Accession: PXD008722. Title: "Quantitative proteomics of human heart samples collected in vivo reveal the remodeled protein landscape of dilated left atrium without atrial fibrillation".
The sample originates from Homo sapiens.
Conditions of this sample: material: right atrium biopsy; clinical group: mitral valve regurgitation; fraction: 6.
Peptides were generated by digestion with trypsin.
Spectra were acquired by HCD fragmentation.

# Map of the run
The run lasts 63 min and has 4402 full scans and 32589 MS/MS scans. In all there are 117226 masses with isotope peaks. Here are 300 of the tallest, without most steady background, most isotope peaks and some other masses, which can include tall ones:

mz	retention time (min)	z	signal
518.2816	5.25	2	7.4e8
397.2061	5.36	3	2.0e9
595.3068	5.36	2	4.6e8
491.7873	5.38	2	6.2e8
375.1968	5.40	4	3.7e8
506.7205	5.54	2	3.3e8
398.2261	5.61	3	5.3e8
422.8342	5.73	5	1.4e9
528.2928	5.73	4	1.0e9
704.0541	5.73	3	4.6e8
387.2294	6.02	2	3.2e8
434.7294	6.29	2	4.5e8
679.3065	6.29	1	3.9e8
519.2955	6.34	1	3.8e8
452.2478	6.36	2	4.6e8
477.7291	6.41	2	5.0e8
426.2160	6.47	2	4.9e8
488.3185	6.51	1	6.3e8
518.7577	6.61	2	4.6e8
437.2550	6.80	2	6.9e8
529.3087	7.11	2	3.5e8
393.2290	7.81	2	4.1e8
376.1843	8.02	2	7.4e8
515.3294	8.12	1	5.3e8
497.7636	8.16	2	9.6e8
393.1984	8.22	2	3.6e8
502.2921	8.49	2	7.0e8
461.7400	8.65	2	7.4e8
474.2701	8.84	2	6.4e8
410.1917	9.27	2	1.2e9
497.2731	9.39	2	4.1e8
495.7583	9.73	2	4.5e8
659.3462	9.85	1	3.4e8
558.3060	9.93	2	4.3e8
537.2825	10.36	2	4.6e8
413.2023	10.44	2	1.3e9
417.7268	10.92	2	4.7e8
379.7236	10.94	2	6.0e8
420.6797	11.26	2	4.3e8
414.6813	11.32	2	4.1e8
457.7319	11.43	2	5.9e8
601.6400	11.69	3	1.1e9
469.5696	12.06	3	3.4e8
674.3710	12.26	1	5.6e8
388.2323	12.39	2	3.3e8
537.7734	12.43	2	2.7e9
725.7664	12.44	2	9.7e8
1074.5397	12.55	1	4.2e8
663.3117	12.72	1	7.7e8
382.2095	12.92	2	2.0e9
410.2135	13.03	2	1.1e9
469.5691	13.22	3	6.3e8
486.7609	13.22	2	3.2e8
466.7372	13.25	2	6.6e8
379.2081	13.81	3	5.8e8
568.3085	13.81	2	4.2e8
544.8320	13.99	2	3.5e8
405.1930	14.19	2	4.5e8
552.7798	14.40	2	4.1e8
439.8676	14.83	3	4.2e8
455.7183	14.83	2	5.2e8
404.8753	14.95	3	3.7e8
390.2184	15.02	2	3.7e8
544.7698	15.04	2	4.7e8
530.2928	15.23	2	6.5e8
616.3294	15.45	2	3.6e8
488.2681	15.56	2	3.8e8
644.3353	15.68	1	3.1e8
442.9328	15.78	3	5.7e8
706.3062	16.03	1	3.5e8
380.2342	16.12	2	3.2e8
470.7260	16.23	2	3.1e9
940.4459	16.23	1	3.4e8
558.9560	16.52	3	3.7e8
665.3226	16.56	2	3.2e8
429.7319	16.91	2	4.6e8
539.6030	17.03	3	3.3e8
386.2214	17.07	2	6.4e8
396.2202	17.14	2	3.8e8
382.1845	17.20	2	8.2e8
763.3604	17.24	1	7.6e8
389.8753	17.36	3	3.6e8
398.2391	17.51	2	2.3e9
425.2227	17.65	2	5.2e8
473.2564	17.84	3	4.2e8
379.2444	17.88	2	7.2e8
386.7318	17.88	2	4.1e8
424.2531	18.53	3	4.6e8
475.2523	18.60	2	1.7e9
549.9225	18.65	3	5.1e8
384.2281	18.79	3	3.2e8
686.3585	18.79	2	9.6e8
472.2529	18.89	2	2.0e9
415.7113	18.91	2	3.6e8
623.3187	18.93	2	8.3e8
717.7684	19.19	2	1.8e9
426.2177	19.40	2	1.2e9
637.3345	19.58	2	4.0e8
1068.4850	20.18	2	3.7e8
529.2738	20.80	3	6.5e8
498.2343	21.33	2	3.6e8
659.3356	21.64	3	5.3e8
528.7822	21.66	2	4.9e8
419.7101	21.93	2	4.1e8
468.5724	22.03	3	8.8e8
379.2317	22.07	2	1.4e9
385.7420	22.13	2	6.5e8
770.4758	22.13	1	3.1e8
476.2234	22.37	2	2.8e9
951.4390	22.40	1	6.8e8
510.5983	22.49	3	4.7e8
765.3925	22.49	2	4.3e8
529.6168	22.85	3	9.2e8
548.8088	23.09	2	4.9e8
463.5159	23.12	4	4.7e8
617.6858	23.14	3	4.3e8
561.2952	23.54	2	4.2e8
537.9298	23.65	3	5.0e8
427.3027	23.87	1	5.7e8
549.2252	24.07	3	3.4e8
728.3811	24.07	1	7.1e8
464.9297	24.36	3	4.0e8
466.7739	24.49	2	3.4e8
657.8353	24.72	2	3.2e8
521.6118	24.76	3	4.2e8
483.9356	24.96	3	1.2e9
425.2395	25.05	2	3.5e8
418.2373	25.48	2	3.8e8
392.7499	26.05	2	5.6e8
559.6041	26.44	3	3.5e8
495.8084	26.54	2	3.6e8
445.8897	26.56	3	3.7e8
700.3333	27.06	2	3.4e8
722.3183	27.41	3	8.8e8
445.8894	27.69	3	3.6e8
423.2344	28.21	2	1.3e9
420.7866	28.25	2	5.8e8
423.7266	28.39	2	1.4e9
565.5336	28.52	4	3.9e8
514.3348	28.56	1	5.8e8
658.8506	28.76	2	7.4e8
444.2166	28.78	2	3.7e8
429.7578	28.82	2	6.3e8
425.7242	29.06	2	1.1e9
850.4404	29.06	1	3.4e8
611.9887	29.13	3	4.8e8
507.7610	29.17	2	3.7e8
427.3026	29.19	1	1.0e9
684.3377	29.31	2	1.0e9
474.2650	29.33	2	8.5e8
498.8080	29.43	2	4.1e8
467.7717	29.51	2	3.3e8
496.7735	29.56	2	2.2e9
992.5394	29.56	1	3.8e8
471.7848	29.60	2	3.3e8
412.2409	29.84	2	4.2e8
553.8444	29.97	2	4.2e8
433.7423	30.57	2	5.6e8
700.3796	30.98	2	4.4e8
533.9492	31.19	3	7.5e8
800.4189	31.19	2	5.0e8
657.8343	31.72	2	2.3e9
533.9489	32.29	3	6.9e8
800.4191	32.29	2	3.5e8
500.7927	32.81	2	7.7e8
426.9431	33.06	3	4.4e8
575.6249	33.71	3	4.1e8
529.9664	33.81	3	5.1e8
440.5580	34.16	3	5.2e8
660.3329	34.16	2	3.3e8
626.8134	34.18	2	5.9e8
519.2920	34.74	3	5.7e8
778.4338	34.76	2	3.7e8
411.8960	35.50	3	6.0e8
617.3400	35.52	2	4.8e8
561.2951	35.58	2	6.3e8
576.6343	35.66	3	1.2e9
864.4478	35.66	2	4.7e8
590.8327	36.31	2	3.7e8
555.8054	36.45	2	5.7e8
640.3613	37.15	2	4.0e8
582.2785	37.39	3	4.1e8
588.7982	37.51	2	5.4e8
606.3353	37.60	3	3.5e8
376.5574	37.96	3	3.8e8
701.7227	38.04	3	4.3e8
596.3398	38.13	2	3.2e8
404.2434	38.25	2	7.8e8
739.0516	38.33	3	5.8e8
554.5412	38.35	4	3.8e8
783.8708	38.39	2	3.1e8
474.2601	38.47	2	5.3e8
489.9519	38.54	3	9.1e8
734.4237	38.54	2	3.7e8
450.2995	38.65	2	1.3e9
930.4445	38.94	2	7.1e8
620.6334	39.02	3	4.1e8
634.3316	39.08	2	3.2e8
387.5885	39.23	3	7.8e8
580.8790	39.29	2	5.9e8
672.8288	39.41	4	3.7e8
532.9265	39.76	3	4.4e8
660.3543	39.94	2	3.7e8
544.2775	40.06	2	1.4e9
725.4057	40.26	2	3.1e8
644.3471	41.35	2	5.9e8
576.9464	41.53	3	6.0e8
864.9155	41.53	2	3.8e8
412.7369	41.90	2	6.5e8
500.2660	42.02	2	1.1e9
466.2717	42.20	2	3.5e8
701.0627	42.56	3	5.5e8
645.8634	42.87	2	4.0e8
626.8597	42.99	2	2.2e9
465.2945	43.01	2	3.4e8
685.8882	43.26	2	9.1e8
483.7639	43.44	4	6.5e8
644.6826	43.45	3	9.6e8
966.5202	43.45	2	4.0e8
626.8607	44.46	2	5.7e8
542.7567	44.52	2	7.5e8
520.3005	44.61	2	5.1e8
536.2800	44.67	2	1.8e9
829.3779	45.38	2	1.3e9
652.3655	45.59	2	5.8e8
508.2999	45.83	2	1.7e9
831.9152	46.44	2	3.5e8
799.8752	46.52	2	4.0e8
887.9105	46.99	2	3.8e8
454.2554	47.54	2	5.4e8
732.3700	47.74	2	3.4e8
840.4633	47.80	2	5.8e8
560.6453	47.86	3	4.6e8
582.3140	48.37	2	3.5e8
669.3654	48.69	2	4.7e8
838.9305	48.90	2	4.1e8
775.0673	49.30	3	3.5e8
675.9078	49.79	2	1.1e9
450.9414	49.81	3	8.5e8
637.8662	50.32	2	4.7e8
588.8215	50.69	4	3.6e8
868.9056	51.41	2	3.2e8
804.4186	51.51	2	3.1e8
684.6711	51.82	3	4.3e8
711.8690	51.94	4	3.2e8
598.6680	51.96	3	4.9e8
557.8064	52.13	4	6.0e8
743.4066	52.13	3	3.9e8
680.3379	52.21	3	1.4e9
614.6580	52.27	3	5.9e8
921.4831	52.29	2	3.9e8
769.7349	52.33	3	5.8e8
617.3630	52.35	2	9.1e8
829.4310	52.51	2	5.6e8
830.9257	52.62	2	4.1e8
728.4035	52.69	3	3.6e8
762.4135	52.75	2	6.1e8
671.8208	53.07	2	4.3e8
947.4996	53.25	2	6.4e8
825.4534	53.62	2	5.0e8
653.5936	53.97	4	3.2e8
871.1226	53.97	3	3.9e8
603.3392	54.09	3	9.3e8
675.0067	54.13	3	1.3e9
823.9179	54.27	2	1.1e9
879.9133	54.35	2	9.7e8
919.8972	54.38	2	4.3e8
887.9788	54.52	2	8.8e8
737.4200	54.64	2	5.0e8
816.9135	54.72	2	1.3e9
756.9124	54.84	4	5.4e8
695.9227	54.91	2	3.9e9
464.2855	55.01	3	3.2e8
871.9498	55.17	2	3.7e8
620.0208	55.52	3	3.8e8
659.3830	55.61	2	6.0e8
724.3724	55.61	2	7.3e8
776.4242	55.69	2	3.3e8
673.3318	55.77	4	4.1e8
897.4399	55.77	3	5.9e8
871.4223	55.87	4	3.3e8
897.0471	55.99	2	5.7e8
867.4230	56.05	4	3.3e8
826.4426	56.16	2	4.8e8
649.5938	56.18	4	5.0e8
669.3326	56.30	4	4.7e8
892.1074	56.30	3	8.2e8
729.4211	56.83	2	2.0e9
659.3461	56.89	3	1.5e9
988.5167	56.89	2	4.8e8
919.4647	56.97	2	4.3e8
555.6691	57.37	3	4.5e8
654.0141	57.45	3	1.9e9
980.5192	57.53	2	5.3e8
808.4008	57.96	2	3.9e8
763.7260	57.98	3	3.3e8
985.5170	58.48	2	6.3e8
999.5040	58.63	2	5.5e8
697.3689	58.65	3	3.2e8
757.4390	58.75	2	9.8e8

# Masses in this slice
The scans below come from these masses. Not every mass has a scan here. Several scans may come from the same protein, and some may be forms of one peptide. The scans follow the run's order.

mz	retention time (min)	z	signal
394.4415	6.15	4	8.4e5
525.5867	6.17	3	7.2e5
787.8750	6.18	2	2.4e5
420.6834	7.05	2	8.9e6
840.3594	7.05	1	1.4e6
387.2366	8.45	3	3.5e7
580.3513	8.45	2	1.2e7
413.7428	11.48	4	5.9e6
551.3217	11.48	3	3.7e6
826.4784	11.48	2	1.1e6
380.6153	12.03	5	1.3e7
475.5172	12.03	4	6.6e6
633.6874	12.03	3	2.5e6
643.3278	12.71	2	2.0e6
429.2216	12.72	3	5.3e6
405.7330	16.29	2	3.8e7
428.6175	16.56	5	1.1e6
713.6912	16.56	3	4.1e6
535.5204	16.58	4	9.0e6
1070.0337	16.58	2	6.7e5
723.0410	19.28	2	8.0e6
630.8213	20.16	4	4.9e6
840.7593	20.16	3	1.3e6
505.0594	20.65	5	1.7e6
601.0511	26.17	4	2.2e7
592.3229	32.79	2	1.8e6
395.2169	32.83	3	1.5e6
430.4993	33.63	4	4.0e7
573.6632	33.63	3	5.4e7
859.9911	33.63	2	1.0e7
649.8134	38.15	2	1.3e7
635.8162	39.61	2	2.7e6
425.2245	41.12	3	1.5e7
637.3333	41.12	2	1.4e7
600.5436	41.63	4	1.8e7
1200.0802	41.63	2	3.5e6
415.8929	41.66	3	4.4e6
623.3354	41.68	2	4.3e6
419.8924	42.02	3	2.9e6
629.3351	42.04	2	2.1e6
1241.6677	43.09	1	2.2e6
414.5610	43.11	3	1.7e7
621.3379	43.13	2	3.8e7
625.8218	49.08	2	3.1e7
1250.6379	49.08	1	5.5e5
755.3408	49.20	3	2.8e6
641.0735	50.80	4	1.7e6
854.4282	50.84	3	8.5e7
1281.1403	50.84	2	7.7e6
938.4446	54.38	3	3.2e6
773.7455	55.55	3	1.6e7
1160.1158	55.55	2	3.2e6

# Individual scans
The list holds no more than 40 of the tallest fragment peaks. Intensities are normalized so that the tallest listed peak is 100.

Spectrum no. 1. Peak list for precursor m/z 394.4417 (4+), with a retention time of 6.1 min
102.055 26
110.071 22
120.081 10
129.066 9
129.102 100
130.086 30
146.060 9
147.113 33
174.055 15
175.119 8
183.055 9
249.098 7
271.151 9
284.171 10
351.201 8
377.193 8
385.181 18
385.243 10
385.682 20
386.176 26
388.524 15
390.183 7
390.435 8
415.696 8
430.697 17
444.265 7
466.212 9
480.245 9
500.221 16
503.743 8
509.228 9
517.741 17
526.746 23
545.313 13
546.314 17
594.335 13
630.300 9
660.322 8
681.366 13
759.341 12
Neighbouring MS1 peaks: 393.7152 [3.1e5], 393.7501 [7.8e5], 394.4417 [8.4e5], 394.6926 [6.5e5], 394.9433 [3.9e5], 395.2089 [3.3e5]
Peptide call: KKEEEATEW(diox)QHK
Estimated confidence: 90%
Other possibilities: -
Fragment ions: immonium E = 102.06; immonium H = 110.07; b2++ = 129.10; y1-NH3 = 130.09; y1 = 147.11; y2 = 284.17; parent-NH3++++ = 390.18; parent-NH3++++ isotope = 390.44; y6++ = 430.70; y7++ = 466.21; y4 = 630.30; y5 = 759.34

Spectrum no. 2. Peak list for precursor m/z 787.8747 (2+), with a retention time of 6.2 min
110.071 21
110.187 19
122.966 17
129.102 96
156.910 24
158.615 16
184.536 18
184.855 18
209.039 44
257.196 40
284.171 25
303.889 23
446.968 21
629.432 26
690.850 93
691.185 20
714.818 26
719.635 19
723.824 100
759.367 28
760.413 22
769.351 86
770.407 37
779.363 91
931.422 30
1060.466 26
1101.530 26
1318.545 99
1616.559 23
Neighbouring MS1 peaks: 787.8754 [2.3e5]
Peptide call: KKEEEATEW(diox)QHK
Estimated confidence: 85%
Other possibilities: -
Fragment ions: immonium H = 110.07; y1-H2O = 129.10; b2 = 257.20; y2 = 284.17; b11++ = 714.82; y11++ = 723.82; parent-NH3++ = 779.36; y7 = 931.42; y8 = 1060.47; y10 = 1318.55

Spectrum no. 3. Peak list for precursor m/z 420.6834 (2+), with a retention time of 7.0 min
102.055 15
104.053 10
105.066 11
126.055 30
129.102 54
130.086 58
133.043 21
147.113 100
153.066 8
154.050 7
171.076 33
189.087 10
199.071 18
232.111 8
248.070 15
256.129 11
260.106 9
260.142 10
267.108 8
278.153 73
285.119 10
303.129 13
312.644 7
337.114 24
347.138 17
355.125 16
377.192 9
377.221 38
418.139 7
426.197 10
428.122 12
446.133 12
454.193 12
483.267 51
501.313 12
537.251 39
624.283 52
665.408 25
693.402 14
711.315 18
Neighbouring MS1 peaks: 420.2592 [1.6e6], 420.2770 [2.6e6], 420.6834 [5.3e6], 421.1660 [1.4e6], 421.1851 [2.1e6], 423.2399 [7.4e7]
Peptide call: ESSC(cam)VMK
Estimated confidence: 99%
Other possibilities: -
Fragment ions: a1 = 102.06; immonium M = 104.05; y1-H2O = 129.10; y1-NH3 = 130.09; immonium C(cam) = 133.04; y1 = 147.11; a2 = 189.09; b2-H2O = 199.07; internal C(cam)V-CO = 232.11; internal SC(cam) = 248.07; internal C(cam)V = 260.11; y2-H2O = 260.14; y2 = 278.15; y5++ = 312.64; internal SC(cam)V = 347.14; y3 = 377.22; b4-H2O = 446.13; y4 = 537.25; y5 = 624.28; y6 = 711.32

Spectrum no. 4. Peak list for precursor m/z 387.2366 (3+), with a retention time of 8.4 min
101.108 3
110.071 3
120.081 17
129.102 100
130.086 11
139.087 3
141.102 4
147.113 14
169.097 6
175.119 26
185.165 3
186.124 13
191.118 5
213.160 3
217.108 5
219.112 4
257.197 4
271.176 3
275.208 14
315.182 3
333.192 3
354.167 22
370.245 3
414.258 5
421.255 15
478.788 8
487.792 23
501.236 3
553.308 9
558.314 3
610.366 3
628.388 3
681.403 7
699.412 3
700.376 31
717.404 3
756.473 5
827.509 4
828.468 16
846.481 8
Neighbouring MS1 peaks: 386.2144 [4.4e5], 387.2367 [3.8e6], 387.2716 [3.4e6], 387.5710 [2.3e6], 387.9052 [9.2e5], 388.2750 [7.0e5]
Peptide call: GKFAIRPDKK
Estimated confidence: 99%
Other possibilities: -
Fragment ions: immonium K = 101.11; immonium F = 120.08; y1-H2O = 129.10; y1-NH3 = 130.09; y1 = 147.11; b2-NH3 = 169.10; b2 = 186.12; y2-H2O = 257.20; y2 = 275.21; b3-H2O = 315.18; b3 = 333.19; y7++ = 414.26; y8-H2O++ = 478.79; y8++ = 487.79; y6 = 756.47; y7 = 827.51

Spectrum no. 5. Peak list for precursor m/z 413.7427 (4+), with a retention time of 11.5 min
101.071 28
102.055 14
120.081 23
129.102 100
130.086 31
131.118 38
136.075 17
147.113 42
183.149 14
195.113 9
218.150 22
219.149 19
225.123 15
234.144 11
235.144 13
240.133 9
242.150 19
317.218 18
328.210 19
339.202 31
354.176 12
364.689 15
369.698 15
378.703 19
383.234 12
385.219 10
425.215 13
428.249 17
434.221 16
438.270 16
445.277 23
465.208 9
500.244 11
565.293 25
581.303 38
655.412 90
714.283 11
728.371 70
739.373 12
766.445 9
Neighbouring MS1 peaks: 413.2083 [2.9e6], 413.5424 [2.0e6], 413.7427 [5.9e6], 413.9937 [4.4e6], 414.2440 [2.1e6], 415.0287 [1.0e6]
Peptide call: LQGGKEQKQPLQVAK
Estimated confidence: 90%
Other possibilities: -
Fragment ions: immonium Q = 101.07; immonium E = 102.06; y1-H2O = 129.10; y1-NH3 = 130.09; y1 = 147.11; y2 = 218.15; b2-NH3 = 225.12; b2 = 242.15; y3 = 317.22; y6++ = 328.21; y12++++ = 339.20; internal QKQ = 385.22; y4-NH3 = 428.25; internal PLQV = 438.27; y4 = 445.28; y6 = 655.41; y7-NH3 = 766.45

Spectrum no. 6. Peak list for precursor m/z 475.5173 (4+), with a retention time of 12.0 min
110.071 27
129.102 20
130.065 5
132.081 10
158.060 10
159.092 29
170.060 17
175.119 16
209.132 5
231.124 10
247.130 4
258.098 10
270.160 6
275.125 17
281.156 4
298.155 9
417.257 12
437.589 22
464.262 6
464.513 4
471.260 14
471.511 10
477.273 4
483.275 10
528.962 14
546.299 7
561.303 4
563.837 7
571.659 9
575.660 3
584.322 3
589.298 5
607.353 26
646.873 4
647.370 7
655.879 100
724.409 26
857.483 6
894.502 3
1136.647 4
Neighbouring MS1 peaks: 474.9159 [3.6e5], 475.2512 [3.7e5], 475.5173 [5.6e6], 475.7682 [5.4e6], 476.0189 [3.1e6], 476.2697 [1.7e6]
Peptide call: WKHHPSIRPTLEGGKR
Estimated confidence: 99%
Other possibilities: -
Fragment ions: immonium H = 110.07; immonium W = 159.09; y1 = 175.12; y4++ = 209.13; internal HH-CO = 247.13; internal HH = 275.13; b2-NH3 = 298.16; y4 = 417.26; y12+++ = 437.59; parent-NH3++++ = 471.26; parent-NH3++++ isotope = 471.51; y13+++ = 483.28; y14+++ = 528.96; y5 = 546.30; b9-H2O++ = 561.30; y10++ = 563.84; y15+++ = 571.66; b4 = 589.30; y11++ = 607.35; y12-H2O++ = 646.87; y12-NH3++ = 647.37; y12++ = 655.88; y13++ = 724.41; y8 = 857.48

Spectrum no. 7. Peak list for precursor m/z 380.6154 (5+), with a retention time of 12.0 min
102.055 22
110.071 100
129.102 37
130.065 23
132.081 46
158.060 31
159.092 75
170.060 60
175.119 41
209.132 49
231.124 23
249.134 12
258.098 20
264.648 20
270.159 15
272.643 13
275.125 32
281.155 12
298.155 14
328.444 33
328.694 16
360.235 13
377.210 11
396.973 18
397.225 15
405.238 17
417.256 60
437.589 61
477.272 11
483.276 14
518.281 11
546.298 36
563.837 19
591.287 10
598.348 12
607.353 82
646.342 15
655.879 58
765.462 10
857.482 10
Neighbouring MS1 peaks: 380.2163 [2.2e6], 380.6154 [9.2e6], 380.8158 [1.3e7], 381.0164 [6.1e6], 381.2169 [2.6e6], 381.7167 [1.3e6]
Same neutral mass as scan 6, at another charge and at about the same time. Recurring here: that scan's y4++, y5, y8, y10++, y11++, y12++, y12+++ and y13+++.
Peptide call: WKHHPSIRPTLEGGKR
Estimated confidence: 99%
Other possibilities: -
Fragment ions: immonium E = 102.06; immonium H = 110.07; immonium W = 159.09; y1 = 175.12; y4++ = 209.13; y5-H2O++ = 264.65; internal HH = 275.13; b2-NH3 = 298.16; y3 = 360.24; parent-NH3^5 = 377.21; y11+++ = 405.24; y4 = 417.26; y12+++ = 437.59; y13+++ = 483.28; y5 = 546.30; y10++ = 563.84; y11-H2O++ = 598.35; y11++ = 607.35; y12++ = 655.88; y8 = 857.48

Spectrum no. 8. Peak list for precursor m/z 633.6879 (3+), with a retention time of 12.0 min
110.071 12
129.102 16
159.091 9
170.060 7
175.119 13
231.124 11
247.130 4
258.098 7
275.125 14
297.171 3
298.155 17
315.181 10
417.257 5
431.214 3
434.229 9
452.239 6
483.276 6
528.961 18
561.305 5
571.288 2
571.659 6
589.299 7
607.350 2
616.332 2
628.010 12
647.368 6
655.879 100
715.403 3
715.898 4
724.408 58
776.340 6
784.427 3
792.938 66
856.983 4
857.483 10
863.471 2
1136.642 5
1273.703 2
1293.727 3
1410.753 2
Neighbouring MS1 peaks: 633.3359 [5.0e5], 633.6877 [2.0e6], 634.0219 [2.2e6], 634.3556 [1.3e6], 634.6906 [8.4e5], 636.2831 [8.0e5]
The same neutral mass as scan 7, at another charge and at about the same time. Recurring here: that scan's y1, y4, y8, y11++, y12++ and y13+++.
Peptide call: WKHHPSIRPTLEGGKR
Estimated confidence: 99%
Other possibilities: -
Fragment ions: immonium H = 110.07; immonium W = 159.09; y1 = 175.12; internal HH-CO = 247.13; internal HH = 275.13; b2-H2O = 297.17; b2-NH3 = 298.16; b2 = 315.18; y4 = 417.26; b3-H2O = 434.23; b3 = 452.24; y13+++ = 483.28; y14+++ = 528.96; b9-H2O++ = 561.31; b4-H2O = 571.29; y15+++ = 571.66; b4 = 589.30; y11++ = 607.35; parent-NH3+++ = 628.01; y12-NH3++ = 647.37; y12++ = 655.88; y13-H2O++ = 715.40; y13-NH3++ = 715.90; y13++ = 724.41; y14-NH3++ = 784.43; y14++ = 792.94; y15++ = 856.98; y8 = 857.48; y12-NH3 = 1293.73

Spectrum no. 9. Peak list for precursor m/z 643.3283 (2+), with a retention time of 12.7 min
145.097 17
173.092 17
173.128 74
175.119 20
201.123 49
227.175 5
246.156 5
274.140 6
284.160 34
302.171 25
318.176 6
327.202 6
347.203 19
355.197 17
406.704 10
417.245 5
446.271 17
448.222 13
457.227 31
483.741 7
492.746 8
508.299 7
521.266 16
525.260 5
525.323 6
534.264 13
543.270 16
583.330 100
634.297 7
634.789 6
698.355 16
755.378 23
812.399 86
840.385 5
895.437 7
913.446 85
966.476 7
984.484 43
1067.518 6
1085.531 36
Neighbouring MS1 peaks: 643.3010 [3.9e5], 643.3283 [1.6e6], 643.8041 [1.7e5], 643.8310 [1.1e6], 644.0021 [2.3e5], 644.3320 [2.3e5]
Peptide call: SLTATGGN(deam)HVTAR
Estimated confidence: 99%
Other possibilities: -
Fragment ions: internal TA-CO = 145.10; internal TA = 173.09; a2 = 173.13; y1 = 175.12; b2 = 201.12; y2 = 246.16; internal TAT = 274.14; b3-H2O = 284.16; b3 = 302.17; y3 = 347.20; b4-H2O = 355.20; y8++ = 406.70; y4 = 446.27; y9-H2O++ = 448.22; y9++ = 457.23; y10-H2O++ = 483.74; y10++ = 492.75; y11-H2O++ = 534.26; y11++ = 543.27; y5 = 583.33; y6 = 698.36; y7 = 755.38; y8 = 812.40; b9 = 840.39; y9-H2O = 895.44; y9 = 913.45; y10-H2O = 966.48; y10 = 984.48; y11-H2O = 1067.52; y11 = 1085.53

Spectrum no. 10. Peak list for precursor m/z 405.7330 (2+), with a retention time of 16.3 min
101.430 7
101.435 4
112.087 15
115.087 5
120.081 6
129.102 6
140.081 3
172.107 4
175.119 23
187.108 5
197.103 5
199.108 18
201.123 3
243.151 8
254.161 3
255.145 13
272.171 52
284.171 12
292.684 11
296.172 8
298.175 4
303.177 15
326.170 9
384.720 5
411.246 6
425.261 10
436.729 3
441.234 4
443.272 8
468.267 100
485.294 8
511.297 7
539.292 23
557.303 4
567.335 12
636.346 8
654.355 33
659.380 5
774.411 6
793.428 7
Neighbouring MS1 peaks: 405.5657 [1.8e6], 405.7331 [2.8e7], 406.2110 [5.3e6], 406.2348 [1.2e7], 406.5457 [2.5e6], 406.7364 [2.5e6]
Peptide call: no reliable match

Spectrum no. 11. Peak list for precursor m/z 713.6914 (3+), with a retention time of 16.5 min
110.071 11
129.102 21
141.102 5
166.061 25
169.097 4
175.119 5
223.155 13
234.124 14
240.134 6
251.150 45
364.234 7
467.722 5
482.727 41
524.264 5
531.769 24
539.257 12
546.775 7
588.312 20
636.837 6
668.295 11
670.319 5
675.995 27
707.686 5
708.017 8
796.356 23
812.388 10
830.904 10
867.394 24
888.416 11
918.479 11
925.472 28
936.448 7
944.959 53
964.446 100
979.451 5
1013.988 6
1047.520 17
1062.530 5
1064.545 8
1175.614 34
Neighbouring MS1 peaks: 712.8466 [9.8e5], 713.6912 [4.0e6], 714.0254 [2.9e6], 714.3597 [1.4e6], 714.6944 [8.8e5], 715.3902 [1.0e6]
Peptide call: IHIDRGPEEKPAQESNYR
Estimated confidence: 99%
Other possibilities: -
Fragment ions: immonium H = 110.07; internal PA-CO = 141.10; internal PA = 169.10; y1 = 175.12; a2 = 223.16; b4++ = 240.13; b2 = 251.15; b3 = 364.23; y8++ = 482.73; b9++ = 524.26; y4 = 539.26; y9++ = 546.78; b10++ = 588.31; b11++ = 636.84; y5 = 668.30; y17+++ = 676.00; parent-H2O+++ = 707.69; parent-NH3+++ = 708.02; y6 = 796.36; y14++ = 830.90; y7 = 867.39; y15++ = 888.42; b8 = 918.48; y16-NH3++ = 936.45; y16++ = 944.96; y8 = 964.45; b9 = 1047.52; b10 = 1175.61

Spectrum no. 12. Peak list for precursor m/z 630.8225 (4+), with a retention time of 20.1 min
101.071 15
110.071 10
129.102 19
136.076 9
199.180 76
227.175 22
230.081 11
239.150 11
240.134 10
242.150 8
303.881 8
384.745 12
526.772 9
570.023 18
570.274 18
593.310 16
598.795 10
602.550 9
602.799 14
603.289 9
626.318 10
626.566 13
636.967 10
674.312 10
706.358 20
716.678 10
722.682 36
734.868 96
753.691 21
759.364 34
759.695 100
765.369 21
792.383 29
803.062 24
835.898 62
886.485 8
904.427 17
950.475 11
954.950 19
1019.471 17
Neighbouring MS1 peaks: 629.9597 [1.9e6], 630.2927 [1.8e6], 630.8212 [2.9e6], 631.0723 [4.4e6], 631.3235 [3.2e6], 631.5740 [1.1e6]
Peptide call: LLQKETHSDGPEQC(cam)ELVQRPR
Estimated confidence: 99%
Other possibilities: -
Fragment ions: immonium Q = 101.07; immonium H = 110.07; a2 = 199.18; b2 = 227.18; internal LQ = 242.15; y6++ = 384.75; b9++ = 526.77; y9++ = 593.31; y20++++ = 602.55; y20++++ isotope = 602.80; y15+++ = 603.29; parent-H2O++++ = 626.32; parent-NH3++++ = 626.57; y16+++ = 636.97; y11++ = 706.36; y18+++ = 722.68; y12++ = 734.87; y19+++ = 765.37; y13++ = 792.38; y20+++ = 803.06; y14++ = 835.90; y15++ = 904.43; y16++ = 954.95; y17++ = 1019.47

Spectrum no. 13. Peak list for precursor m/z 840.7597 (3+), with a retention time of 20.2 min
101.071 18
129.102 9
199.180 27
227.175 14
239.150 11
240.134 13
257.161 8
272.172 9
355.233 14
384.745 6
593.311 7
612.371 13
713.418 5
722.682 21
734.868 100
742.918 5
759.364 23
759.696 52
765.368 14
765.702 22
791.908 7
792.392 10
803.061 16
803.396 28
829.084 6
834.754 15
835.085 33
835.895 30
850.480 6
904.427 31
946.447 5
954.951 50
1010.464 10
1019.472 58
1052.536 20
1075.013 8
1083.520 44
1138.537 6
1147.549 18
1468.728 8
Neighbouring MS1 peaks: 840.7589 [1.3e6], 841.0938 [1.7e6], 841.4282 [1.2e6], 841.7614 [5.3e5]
Same neutral mass as scan 12, in a different charge state and at about the same time. Recurring here: scan 12's y12++, y14++, y15++, y16++, y17++, y18+++, y19+++ and y20+++.
Peptide call: LLQKETHSDGPEQC(cam)ELVQRPR
Estimated confidence: 99%
Other possibilities: -
Fragment ions: immonium Q = 101.07; a2 = 199.18; b2 = 227.18; internal QK = 257.16; y2 = 272.17; b3 = 355.23; y6++ = 384.75; y9++ = 593.31; b5 = 612.37; b6 = 713.42; y18+++ = 722.68; y12++ = 734.87; y19+++ = 765.37; y19+++ isotope = 765.70; y20+++ = 803.06; y20+++ isotope = 803.40; parent-H2O+++ = 834.75; parent-NH3+++ = 835.09; y14++ = 835.90; b7 = 850.48; y15++ = 904.43; y16++ = 954.95; y17-H2O++ = 1010.46; y17++ = 1019.47; b9 = 1052.54; y18-NH3++ = 1075.01; y18++ = 1083.52; y19-H2O++ = 1138.54; y19++ = 1147.55; y12 = 1468.73

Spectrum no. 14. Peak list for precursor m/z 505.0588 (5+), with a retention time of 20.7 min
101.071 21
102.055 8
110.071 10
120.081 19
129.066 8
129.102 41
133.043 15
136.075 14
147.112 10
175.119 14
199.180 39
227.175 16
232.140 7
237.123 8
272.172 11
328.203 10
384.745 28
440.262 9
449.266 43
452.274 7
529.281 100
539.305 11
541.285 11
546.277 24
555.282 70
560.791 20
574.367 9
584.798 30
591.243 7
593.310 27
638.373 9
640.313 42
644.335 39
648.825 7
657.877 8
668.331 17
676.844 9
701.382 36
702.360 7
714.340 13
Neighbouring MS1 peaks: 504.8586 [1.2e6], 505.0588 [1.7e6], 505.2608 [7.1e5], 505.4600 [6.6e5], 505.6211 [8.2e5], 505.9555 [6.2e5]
Peptide call: LLQKETHSDGPEQC(cam)ELVQRPR with an M+1 precursor
Estimated confidence: 90%
Other possibilities: -
Fragment ions: immonium Q = 101.07; immonium E = 102.06; immonium H = 110.07; immonium C(cam) = 133.04; y1 = 175.12; a2 = 199.18; b2 = 227.18; y2 = 272.17; y5++ = 328.20; y6++ = 384.75; y7-H2O++ = 440.26; y7++ = 449.27; y8++ = 529.28; y4-NH3 = 539.31; b10-H2O++ = 546.28; b10++ = 555.28; y9-NH3++ = 584.80; y9++ = 593.31; y5-NH3 = 638.37; y10-H2O++ = 648.83; b12++ = 668.33

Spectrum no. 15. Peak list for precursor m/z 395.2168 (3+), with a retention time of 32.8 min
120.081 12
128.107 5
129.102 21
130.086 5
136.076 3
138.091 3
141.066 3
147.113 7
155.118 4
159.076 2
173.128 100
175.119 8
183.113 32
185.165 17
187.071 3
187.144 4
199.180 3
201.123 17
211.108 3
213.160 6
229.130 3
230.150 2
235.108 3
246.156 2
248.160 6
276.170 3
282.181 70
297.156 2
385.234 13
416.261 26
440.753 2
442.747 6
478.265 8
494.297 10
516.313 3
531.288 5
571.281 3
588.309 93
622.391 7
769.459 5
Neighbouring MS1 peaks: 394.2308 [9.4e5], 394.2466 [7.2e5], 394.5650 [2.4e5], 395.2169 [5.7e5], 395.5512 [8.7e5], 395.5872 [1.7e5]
Peptide call: EVADFKVFTK
Estimated confidence: 99%
Other possibilities: -
Fragment ions: immonium F = 120.08; y1-H2O = 129.10; y1-NH3 = 130.09; y1 = 147.11; a2 = 201.12; b2-H2O = 211.11; y2-H2O = 230.15; y2 = 248.16; y6++ = 385.23; y7++ = 442.75; y8++ = 478.27; y4 = 494.30; y5 = 622.39; y6 = 769.46

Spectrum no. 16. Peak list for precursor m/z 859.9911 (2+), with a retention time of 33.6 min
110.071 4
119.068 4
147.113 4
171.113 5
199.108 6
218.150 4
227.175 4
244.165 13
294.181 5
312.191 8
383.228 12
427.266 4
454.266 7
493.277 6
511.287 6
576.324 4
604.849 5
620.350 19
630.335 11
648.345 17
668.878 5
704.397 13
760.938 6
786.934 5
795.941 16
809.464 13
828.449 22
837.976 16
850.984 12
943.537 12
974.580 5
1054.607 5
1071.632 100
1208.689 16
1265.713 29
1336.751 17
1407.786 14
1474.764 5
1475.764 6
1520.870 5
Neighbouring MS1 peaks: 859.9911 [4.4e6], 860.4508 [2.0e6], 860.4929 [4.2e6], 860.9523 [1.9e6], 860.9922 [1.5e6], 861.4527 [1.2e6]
Peptide call: TPIAAGHPSMNLLLRK
Estimated confidence: 99%
Other possibilities: -
Fragment ions: immonium H = 110.07; y1 = 147.11; a2 = 171.11; b2 = 199.11; internal LL = 227.18; b3-H2O = 294.18; b3 = 312.19; b4 = 383.23; b5 = 454.27; b6-H2O = 493.28; b6 = 511.29; y10++ = 604.85; a7 = 620.35; b7-H2O = 630.34; b7 = 648.35; y12++ = 668.88; y13++ = 704.40; y14++ = 760.94; b15++ = 786.93; y15++ = 809.46; parent-H2O++ = 850.98; y8 = 974.58; y9-NH3 = 1054.61; y9 = 1071.63; y10 = 1208.69; y11 = 1265.71; y12 = 1336.75; y13 = 1407.79; y14 = 1520.87

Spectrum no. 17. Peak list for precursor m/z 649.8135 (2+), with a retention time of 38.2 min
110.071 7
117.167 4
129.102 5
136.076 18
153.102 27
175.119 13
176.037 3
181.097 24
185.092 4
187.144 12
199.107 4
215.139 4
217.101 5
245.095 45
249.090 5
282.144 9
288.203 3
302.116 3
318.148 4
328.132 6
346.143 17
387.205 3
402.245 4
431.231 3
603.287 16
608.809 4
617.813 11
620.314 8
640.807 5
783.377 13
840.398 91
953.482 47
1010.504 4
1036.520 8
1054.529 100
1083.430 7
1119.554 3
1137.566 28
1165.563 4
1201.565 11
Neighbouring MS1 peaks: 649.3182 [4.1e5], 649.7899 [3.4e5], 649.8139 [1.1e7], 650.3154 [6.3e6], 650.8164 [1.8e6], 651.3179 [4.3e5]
Peptide call: PM(ox)TLGYW(diox)NIR
Estimated confidence: 90%
Other possibilities: -
Fragment ions: immonium Y = 136.08; y1 = 175.12; b2-CH4SO = 181.10; internal TL-CO = 187.14; internal TL = 215.14; a2 = 217.10; b2 = 245.10; internal M(ox)T = 249.09; b3-CH4SO = 282.14; y2 = 288.20; a3 = 318.15; b3-H2O = 328.13; b3 = 346.14; y3 = 402.25; y4-NH3 = 603.29; parent-CH4SO++ = 617.81; y4 = 620.31; parent-H2O++ = 640.81; y5 = 783.38; y6 = 840.40; y7 = 953.48; y8-H2O = 1036.52; y8 = 1054.53; y9-CH4SO = 1137.57; y9 = 1201.57

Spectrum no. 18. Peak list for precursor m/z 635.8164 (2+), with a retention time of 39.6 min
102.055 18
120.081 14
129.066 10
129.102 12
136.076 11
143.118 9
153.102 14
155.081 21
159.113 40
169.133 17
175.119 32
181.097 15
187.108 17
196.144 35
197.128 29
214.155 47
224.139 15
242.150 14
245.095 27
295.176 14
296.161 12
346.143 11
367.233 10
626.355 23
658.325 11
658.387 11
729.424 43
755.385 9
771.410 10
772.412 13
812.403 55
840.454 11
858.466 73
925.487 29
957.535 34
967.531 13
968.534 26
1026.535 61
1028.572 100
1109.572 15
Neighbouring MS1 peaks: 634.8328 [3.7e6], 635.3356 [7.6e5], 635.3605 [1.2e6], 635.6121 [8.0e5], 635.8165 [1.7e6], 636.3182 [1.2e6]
Relative to scan 17, the neutral mass is about 27.99 Da lighter. Shared peaks include that scan's b2, b3 and y1. Moved by the same mass: scan 17's y5 to 755.39, y6 to 812.40, y7 to 925.49, y8 to 1026.54.
Peptide call: PM(ox)TLGYW(kyn)NIR
Estimated confidence: 80%
Other possibilities: -
Fragment ions: immonium Y = 136.08; y1 = 175.12; b2-CH4SO = 181.10; b2 = 245.10; b3 = 346.14; y5 = 755.39; y6 = 812.40; y7 = 925.49; y8 = 1026.54; y9-CH4SO = 1109.57

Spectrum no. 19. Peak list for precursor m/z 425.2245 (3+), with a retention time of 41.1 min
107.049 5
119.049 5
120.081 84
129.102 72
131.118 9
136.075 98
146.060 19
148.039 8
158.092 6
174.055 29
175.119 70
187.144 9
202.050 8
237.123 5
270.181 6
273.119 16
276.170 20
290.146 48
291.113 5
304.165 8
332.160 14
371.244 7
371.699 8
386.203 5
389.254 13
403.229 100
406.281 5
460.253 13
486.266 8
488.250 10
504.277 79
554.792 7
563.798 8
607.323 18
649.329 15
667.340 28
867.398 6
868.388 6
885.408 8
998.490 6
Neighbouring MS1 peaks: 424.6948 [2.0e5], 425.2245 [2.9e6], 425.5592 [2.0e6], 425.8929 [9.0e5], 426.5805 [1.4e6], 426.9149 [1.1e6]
Peptide call: FKLW(diox)YTLDR
Estimated confidence: 90%
Other possibilities: -
Fragment ions: immonium F = 120.08; immonium Y = 136.08; y1-NH3 = 158.09; y1 = 175.12; y2-NH3 = 273.12; b2 = 276.17; y2 = 290.15; b4++ = 304.17; internal LW(diox) = 332.16; b3-H2O = 371.24; y3-NH3 = 386.20; b3 = 389.25; y3 = 403.23; internal KLW(diox) = 460.25; y4-H2O = 486.27; y4 = 504.28; y8-H2O++ = 554.79; y8++ = 563.80; b4 = 607.32; y5-H2O = 649.33; y5 = 667.34; y6-H2O = 867.40; y6-NH3 = 868.39; y6 = 885.41; y7 = 998.49

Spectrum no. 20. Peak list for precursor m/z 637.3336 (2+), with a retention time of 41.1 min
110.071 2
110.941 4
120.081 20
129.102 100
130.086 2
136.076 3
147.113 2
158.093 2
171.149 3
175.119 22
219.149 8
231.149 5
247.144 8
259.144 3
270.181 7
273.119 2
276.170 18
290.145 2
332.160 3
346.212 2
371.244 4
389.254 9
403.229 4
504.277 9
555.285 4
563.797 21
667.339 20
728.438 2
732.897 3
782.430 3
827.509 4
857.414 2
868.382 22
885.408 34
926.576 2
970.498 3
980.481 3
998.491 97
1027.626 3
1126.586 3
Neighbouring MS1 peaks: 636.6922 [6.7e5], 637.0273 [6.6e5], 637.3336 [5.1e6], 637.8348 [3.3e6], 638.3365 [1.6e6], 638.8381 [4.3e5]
The same neutral mass as scan 19, in a different charge state and at about the same time. Recurring here: scan 19's y1, y2, y3, y4, y5, y6, y7 and y8++.
Peptide call: FKLW(diox)YTLDR
Estimated confidence: 90%
Other possibilities: -
Fragment ions: immonium F = 120.08; immonium Y = 136.08; y1-NH3 = 158.09; y1 = 175.12; b2-NH3 = 259.14; y2-NH3 = 273.12; b2 = 276.17; y2 = 290.15; internal LW(diox) = 332.16; b3-H2O = 371.24; b3 = 389.25; y3 = 403.23; y4 = 504.28; y8-NH3++ = 555.29; y8++ = 563.80; y5 = 667.34; y6-NH3 = 868.38; y6 = 885.41; y7-H2O = 980.48; y7 = 998.49; y8 = 1126.59

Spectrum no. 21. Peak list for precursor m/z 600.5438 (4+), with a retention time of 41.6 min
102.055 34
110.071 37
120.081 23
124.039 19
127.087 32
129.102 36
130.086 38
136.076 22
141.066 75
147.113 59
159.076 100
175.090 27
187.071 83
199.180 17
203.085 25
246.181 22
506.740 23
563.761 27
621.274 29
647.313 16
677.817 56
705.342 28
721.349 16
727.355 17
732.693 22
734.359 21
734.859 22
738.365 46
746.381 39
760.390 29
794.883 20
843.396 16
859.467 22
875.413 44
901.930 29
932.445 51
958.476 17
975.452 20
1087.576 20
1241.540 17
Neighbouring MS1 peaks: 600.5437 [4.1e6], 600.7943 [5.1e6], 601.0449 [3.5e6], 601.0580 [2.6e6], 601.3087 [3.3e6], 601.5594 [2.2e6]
Peptide call: GEVVRDFEIIDNHDYSYTVK
Estimated confidence: 99%
Other possibilities: -
Fragment ions: immonium E = 102.06; immonium H = 110.07; immonium F = 120.08; y1-H2O = 129.10; y1-NH3 = 130.09; immonium Y = 136.08; y1 = 147.11; a2 = 159.08; b2 = 187.07; y2 = 246.18; y8++ = 506.74; y9++ = 563.76; y10++ = 621.27; y11++ = 677.82; y17+++ = 705.34; y12++ = 734.36; y12++ isotope = 734.86; y18+++ = 738.37; y6 = 760.39; y7 = 875.41; b8 = 932.45; y10 = 1241.54

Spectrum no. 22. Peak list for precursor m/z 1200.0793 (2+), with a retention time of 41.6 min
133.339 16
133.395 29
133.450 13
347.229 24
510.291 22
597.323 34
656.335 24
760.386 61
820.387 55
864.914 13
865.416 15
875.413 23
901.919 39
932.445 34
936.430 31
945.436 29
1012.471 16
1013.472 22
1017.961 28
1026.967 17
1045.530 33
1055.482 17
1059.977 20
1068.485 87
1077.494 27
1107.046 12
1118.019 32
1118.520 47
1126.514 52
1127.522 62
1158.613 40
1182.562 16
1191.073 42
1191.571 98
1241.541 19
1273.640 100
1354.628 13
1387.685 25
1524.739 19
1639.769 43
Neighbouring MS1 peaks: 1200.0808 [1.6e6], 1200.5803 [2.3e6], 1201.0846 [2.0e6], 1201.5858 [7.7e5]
Same neutral mass as scan 21, in a different charge state and at about the same time. The peaks in common include that scan's b8, y6, y7 and y10.
Peptide call: GEVVRDFEIIDNHDYSYTVK
Estimated confidence: 99%
Other possibilities: -
Fragment ions: y3 = 347.23; y4 = 510.29; y5 = 597.32; b6 = 656.34; y6 = 760.39; b14++ = 820.39; y7 = 875.41; b15++ = 901.92; b8 = 932.45; b16-H2O++ = 936.43; b16++ = 945.44; y8 = 1012.47; b17-H2O++ = 1017.96; b17++ = 1026.97; b9 = 1045.53; b18-H2O++ = 1068.49; b18++ = 1077.49; y18++ = 1107.05; b19-H2O++ = 1118.02; b19-NH3++ = 1118.52; y9 = 1126.51; y9 isotope = 1127.52; b10 = 1158.61; parent-H2O++ = 1191.07; parent-NH3++ = 1191.57; y10 = 1241.54; b11 = 1273.64; y11 = 1354.63; b12 = 1387.69; b13 = 1524.74; b14 = 1639.77

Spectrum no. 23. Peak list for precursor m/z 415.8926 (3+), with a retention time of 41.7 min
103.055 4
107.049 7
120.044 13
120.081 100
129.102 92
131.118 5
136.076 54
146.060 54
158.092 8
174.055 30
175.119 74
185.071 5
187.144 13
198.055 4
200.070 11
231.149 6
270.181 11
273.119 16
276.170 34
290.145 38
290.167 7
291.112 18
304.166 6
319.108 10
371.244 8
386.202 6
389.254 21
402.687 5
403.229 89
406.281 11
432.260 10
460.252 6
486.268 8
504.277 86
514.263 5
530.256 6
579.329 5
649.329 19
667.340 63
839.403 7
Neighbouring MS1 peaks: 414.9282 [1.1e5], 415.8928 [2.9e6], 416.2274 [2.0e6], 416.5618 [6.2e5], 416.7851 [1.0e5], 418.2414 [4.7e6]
Against scan 19, the neutral mass is about 28.00 Da lighter. Shared peaks include scan 19's b2, b3, y1, y2, y3, y4 and y5. Shifted by that mass, divided by the ion's charge: scan 19's b4 to 579.33, b4++ to 290.17.
Peptide call: FKLW(kyn)YTLDR
Estimated confidence: 90%
Other possibilities: -
Fragment ions: immonium F = 120.08; immonium Y = 136.08; y1-NH3 = 158.09; y1 = 175.12; y2-NH3 = 273.12; b2 = 276.17; y2 = 290.15; b4++ = 290.17; internal LW(kyn) = 304.17; b3-H2O = 371.24; y3-NH3 = 386.20; b3 = 389.25; y3 = 403.23; internal KLW(kyn) = 432.26; y4-H2O = 486.27; y4 = 504.28; b4 = 579.33; y5-H2O = 649.33; y5 = 667.34; y6-H2O = 839.40

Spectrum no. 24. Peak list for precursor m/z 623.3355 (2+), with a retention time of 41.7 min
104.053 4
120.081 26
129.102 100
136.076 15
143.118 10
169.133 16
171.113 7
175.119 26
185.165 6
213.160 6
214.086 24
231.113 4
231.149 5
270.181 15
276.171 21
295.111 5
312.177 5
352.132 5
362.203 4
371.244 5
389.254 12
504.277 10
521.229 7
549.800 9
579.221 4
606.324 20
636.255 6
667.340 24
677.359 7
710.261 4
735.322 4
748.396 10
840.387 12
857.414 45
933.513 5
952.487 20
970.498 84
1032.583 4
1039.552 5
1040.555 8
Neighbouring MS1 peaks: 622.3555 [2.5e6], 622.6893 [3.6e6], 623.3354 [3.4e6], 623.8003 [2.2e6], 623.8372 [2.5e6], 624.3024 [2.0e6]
The same neutral mass as scan 23, in a different charge state and at about the same time. The peaks in common include scan 23's b2, b3, y1, y4 and y5.
Peptide call: FKLW(kyn)YTLDR
Estimated confidence: 90%
Other possibilities: -
Fragment ions: immonium F = 120.08; immonium Y = 136.08; y1 = 175.12; b2 = 276.17; b3-H2O = 371.24; b3 = 389.25; y4 = 504.28; y8++ = 549.80; y5 = 667.34; y6-NH3 = 840.39; y6 = 857.41; y7-H2O = 952.49; y7 = 970.50

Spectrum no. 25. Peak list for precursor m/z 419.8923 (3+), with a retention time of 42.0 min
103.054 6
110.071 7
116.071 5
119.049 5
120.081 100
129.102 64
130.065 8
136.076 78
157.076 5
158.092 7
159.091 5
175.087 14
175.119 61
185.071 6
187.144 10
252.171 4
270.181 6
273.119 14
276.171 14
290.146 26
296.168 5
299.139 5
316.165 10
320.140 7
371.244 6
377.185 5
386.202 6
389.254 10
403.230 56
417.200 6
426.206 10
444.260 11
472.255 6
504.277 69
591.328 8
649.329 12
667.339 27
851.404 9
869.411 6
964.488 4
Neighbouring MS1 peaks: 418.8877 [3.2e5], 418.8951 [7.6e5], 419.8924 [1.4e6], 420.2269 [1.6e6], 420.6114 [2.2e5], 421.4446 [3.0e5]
Compared with scan 24, the neutral mass is about 12.00 Da heavier. The peaks in common include scan 24's b2, b3, y1, y4 and y5. Shifted by that mass: that scan's y6 to 869.41.
Peptide call: FKLW(ox)YTLDR
Estimated confidence: 90%
Other possibilities: -
Fragment ions: immonium F = 120.08; immonium Y = 136.08; y1-NH3 = 158.09; immonium W = 159.09; y1 = 175.12; y2-NH3 = 273.12; b2 = 276.17; y2 = 290.15; b4++ = 296.17; internal LW(ox) = 316.17; b3-H2O = 371.24; y3-NH3 = 386.20; b3 = 389.25; y3 = 403.23; y6-H2O++ = 426.21; internal KLW(ox) = 444.26; y4 = 504.28; b4 = 591.33; y5-H2O = 649.33; y5 = 667.34; y6-H2O = 851.40; y6 = 869.41; y7-H2O = 964.49

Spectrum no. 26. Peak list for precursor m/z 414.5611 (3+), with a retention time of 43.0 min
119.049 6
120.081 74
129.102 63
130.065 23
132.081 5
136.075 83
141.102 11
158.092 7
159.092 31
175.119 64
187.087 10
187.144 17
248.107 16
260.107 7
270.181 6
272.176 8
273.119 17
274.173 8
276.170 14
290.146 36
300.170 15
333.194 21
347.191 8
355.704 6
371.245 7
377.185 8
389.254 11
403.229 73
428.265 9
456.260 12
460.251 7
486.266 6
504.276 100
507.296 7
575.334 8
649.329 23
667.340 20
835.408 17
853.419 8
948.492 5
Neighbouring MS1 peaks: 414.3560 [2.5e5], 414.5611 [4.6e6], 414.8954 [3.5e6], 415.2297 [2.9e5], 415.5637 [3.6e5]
Against scan 23, this peptide measures about 3.99 Da lighter. Recurring here: that scan's b2, b3, y1, y2, y3, y4 and y5. Shifted by that mass: scan 23's b4 to 575.33.
Peptide call: FKLWYTLDR
Estimated confidence: 99%
Other possibilities: -
Fragment ions: immonium F = 120.08; immonium Y = 136.08; y1-NH3 = 158.09; immonium W = 159.09; y1 = 175.12; internal LW-CO = 272.18; y2-NH3 = 273.12; b2 = 276.17; y2 = 290.15; internal LW = 300.17; b3-H2O = 371.25; b3 = 389.25; y3 = 403.23; internal KLW = 428.27; y4-H2O = 486.27; y4 = 504.28; b4 = 575.33; y5-H2O = 649.33; y5 = 667.34; y6-H2O = 835.41; y6 = 853.42; y7-H2O = 948.49

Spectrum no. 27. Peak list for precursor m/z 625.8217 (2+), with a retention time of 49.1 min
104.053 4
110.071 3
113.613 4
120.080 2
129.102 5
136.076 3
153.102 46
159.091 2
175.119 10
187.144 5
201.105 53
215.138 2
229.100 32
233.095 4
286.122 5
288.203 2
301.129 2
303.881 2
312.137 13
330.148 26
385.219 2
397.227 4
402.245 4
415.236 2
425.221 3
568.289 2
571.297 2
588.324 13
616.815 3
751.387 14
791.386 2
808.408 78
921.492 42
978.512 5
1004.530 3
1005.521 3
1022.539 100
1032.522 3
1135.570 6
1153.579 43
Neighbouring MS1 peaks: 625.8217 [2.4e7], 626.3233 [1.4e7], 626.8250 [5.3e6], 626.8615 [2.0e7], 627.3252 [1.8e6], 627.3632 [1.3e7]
Against scan 17, this peptide measures about 47.98 Da lighter. Recurring here: that scan's y1, y2 and y3. Moved by the same mass: scan 17's y9 to 1153.58.
Peptide call: PMTLGYWNIR
Estimated confidence: 99%
Other possibilities: -
Fragment ions: immonium M = 104.05; immonium Y = 136.08; immonium W = 159.09; y1 = 175.12; internal TL-CO = 187.14; a2 = 201.11; internal TL = 215.14; b2 = 229.10; internal MT = 233.10; y2 = 288.20; internal WN = 301.13; b3-H2O = 312.14; b3 = 330.15; y3-NH3 = 385.22; y3 = 402.25; b4-H2O = 425.22; y9-H2O++ = 568.29; y4-NH3 = 571.30; y4 = 588.32; parent-H2O++ = 616.82; y5 = 751.39; y6-NH3 = 791.39; y6 = 808.41; y7 = 921.49; y8-H2O = 1004.53; y8-NH3 = 1005.52; y8 = 1022.54; y9-H2O = 1135.57; y9 = 1153.58

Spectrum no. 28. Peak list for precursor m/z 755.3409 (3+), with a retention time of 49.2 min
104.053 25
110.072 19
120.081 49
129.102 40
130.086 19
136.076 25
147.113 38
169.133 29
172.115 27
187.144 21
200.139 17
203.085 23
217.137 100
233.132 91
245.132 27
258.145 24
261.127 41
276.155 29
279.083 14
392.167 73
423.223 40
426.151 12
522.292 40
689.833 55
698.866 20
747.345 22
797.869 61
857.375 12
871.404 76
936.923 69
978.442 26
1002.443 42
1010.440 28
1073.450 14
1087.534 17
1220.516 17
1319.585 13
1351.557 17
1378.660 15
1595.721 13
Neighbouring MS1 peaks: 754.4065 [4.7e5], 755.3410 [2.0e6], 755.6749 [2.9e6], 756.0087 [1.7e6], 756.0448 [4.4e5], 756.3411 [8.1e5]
Peptide call: M(ox)IMMFTDGGEDRVQDVFEK
Estimated confidence: 80%
Other possibilities: MIM(ox)MFTDGGEDRVQDVFEK [20%]
The fragments leave the site open.
Fragment ions for the first candidate: immonium M = 104.05; immonium F = 120.08; y1-H2O = 129.10; y1-NH3 = 130.09; y1 = 147.11; internal IM-CO = 217.14; a2 = 233.13; internal IM = 245.13; y2-H2O = 258.15; b2 = 261.13; y2 = 276.16; b3 = 392.17; y3 = 423.22; y4 = 522.29; y12++ = 689.83; y13++ = 747.35; y14++ = 797.87; y15++ = 871.40; y16++ = 936.92; y17++ = 1002.44; y12 = 1378.66

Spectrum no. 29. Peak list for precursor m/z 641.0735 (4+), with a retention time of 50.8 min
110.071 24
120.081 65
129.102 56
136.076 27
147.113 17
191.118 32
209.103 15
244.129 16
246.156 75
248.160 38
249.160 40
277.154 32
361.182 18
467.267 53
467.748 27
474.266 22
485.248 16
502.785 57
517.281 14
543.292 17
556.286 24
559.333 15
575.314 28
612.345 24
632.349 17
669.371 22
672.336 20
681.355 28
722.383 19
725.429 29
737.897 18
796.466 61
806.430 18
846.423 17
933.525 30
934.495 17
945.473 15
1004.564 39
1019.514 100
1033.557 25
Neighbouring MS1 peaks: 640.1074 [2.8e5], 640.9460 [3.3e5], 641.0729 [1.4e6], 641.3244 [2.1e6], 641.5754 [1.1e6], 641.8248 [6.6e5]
Peptide call: AFGPGLEPTGC(cam)IVDKPAEFTIDAR
Estimated confidence: 90%
Other possibilities: -
Fragment ions: immonium F = 120.08; a2 = 191.12; y2 = 246.16; y3 = 361.18; y4 = 474.27; b6 = 543.29; y5 = 575.31; b7 = 672.34; y12++ = 681.36; y6 = 722.38; y13++ = 737.90; y15++ = 846.42; y17++ = 945.47; y9 = 1019.51

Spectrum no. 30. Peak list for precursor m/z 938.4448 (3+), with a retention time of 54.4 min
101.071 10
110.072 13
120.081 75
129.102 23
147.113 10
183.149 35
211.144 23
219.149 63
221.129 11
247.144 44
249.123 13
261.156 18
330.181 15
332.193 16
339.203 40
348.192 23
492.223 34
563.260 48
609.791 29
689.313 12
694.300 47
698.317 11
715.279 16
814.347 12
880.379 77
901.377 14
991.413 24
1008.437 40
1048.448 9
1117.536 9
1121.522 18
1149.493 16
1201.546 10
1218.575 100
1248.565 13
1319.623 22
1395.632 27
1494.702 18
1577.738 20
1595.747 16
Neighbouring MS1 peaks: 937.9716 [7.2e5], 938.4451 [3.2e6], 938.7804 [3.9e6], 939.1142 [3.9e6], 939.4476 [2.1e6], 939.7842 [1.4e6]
Peptide call: VFTFSVGQHNYDVTPLQWMAC(cam)ANK
Estimated confidence: 99%
Other possibilities: -
Fragment ions: immonium Q = 101.07; immonium H = 110.07; immonium F = 120.08; y1-H2O = 129.10; y1 = 147.11; internal PL-CO = 183.15; internal PL = 211.14; a2 = 219.15; internal FT-CO = 221.13; b2 = 247.14; internal FT = 249.12; y2 = 261.16; b3-H2O = 330.18; y3 = 332.19; internal PLQ = 339.20; b3 = 348.19; y4 = 492.22; y5 = 563.26; y10++ = 609.79; b12-H2O++ = 689.31; y6 = 694.30; b12++ = 698.32; y7 = 880.38; y8-NH3 = 991.41; y8 = 1008.44; b10 = 1117.54; y9 = 1121.52; y10-NH3 = 1201.55; y10 = 1218.58; y11 = 1319.62; b12 = 1395.63; b13 = 1494.70; b14-H2O = 1577.74; b14 = 1595.75

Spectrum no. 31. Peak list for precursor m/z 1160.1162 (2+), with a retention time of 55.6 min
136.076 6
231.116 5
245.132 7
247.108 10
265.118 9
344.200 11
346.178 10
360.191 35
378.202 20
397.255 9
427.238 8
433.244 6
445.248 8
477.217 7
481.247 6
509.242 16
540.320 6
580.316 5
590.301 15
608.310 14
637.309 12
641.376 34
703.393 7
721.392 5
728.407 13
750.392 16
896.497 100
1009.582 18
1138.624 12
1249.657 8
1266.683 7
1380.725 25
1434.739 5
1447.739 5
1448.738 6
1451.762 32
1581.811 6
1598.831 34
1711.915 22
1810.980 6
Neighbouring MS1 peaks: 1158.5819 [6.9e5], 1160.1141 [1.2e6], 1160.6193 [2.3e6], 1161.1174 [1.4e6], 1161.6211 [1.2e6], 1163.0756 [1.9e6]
Peptide call: YTIMVLFANQEIPASPFHIK
Estimated confidence: 99%
Other possibilities: -
Fragment ions: immonium Y = 136.08; internal MV = 231.12; internal IM = 245.13; b2-H2O = 247.11; b2 = 265.12; internal IMV = 344.20; internal TIM = 346.18; b3-H2O = 360.19; b3 = 378.20; y3 = 397.26; internal TIMV = 445.25; a4 = 481.25; b4 = 509.24; a5 = 580.32; b5-H2O = 590.30; b5 = 608.31; internal PASPFH = 637.31; y5 = 641.38; b6 = 721.39; y6 = 728.41; y8 = 896.50; y9 = 1009.58; y10 = 1138.62; y11-NH3 = 1249.66; y11 = 1266.68; y12 = 1380.73; y13-NH3 = 1434.74; y13 = 1451.76; y14-NH3 = 1581.81; y14 = 1598.83; y15 = 1711.92; y16 = 1810.98

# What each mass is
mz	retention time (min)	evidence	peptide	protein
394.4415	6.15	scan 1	KKEEEATEW(diox)QHK	RDX
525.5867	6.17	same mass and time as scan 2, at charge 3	KKEEEATEW(diox)QHK	RDX
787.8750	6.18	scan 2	KKEEEATEW(diox)QHK	RDX
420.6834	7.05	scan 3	ESSC(cam)VMK	CACNA2D2
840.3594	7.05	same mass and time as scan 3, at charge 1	ESSC(cam)VMK	CACNA2D2
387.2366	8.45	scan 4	GKFAIRPDKK	CYB5R3
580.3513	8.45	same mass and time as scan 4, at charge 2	GKFAIRPDKK	CYB5R3
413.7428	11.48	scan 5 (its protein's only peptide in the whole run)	LQGGKEQKQPLQVAK	SYNPO2 (rests on one peptide)
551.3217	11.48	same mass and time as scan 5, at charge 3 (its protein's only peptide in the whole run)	LQGGKEQKQPLQVAK	SYNPO2 (rests on one peptide)
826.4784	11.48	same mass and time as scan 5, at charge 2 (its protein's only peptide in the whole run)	LQGGKEQKQPLQVAK	SYNPO2 (rests on one peptide)
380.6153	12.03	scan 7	WKHHPSIRPTLEGGKR	ETFDH
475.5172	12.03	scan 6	WKHHPSIRPTLEGGKR	ETFDH
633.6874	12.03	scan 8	WKHHPSIRPTLEGGKR	ETFDH
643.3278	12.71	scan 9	SLTATGGN(deam)HVTAR	FLNC
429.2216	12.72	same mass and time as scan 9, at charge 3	SLTATGGN(deam)HVTAR	FLNC
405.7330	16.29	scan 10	unassigned	-
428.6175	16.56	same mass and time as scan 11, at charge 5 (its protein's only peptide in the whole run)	IHIDRGPEEKPAQESNYR	SLC20A2 (rests on one peptide)
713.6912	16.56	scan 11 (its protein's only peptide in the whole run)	IHIDRGPEEKPAQESNYR	SLC20A2 (rests on one peptide)
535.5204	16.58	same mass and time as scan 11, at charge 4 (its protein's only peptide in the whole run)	IHIDRGPEEKPAQESNYR	SLC20A2 (rests on one peptide)
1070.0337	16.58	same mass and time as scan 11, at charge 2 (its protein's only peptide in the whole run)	IHIDRGPEEKPAQESNYR	SLC20A2 (rests on one peptide)
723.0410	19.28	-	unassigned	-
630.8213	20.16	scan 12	LLQKETHSDGPEQC(cam)ELVQRPR	CACNA2D2
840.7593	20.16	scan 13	LLQKETHSDGPEQC(cam)ELVQRPR	CACNA2D2
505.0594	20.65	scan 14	LLQKETHSDGPEQC(cam)ELVQRPR with an M+1 precursor	CACNA2D2
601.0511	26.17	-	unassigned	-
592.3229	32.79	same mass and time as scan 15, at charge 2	EVADFKVFTK	FLNC
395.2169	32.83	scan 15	EVADFKVFTK	FLNC
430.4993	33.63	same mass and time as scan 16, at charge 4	TPIAAGHPSMNLLLRK	IDH3A
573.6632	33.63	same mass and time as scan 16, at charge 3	TPIAAGHPSMNLLLRK	IDH3A
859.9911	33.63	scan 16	TPIAAGHPSMNLLLRK	IDH3A
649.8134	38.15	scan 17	PM(ox)TLGYW(diox)NIR	GSTM2
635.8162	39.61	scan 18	PM(ox)TLGYW(kyn)NIR (uncertain)	GSTM2, if the peptide is right
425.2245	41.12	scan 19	FKLW(diox)YTLDR	CYB5R3
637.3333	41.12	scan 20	FKLW(diox)YTLDR	CYB5R3
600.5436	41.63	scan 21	GEVVRDFEIIDNHDYSYTVK	FLNC
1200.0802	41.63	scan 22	GEVVRDFEIIDNHDYSYTVK	FLNC
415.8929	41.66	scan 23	FKLW(kyn)YTLDR	CYB5R3
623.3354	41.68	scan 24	FKLW(kyn)YTLDR	CYB5R3
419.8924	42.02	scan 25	FKLW(ox)YTLDR	CYB5R3
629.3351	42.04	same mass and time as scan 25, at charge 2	FKLW(ox)YTLDR	CYB5R3
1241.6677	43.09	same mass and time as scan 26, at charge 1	FKLWYTLDR	CYB5R3
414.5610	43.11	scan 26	FKLWYTLDR	CYB5R3
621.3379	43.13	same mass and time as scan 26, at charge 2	FKLWYTLDR	CYB5R3
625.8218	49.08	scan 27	PMTLGYWNIR	GSTM2
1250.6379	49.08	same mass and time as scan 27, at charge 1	PMTLGYWNIR	GSTM2
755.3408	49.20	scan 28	M(ox)IMMFTDGGEDRVQDVFEK (site uncertain)	CACNA2D2
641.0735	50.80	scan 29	AFGPGLEPTGC(cam)IVDKPAEFTIDAR	FLNC
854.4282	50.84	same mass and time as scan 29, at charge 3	AFGPGLEPTGC(cam)IVDKPAEFTIDAR	FLNC
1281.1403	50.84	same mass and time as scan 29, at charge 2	AFGPGLEPTGC(cam)IVDKPAEFTIDAR	FLNC
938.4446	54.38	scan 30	VFTFSVGQHNYDVTPLQWMAC(cam)ANK	CACNA2D2
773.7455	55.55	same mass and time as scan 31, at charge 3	YTIMVLFANQEIPASPFHIK	FLNC
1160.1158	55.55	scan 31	YTIMVLFANQEIPASPFHIK	FLNC

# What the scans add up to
- Scans 3, 12, 13, 14, 28 and 30: 4 peptides of Voltage-dependent calcium channel subunit alpha-2/delta-2 (CACNA2D2, Q9NY47). These scans cover residues 395-413, 423-446, 1010-1016 and 1070-1090 of its 1150 residues.
- Scans 4, 19, 20, 23, 24, 25 and 26: 2 peptides of NADH-cytochrome b5 reductase 3 (CYB5R3, P00387). These scans cover residues 155-164 and 233-241 of its 301 residues.
- Scans 9, 15, 21, 22, 29 and 31: 5 peptides of Filamin-C (FLNC, Q14315). These scans cover residues 493-502, 672-695, 841-860, 912-931 and 1279-1291 of its 2725 residues.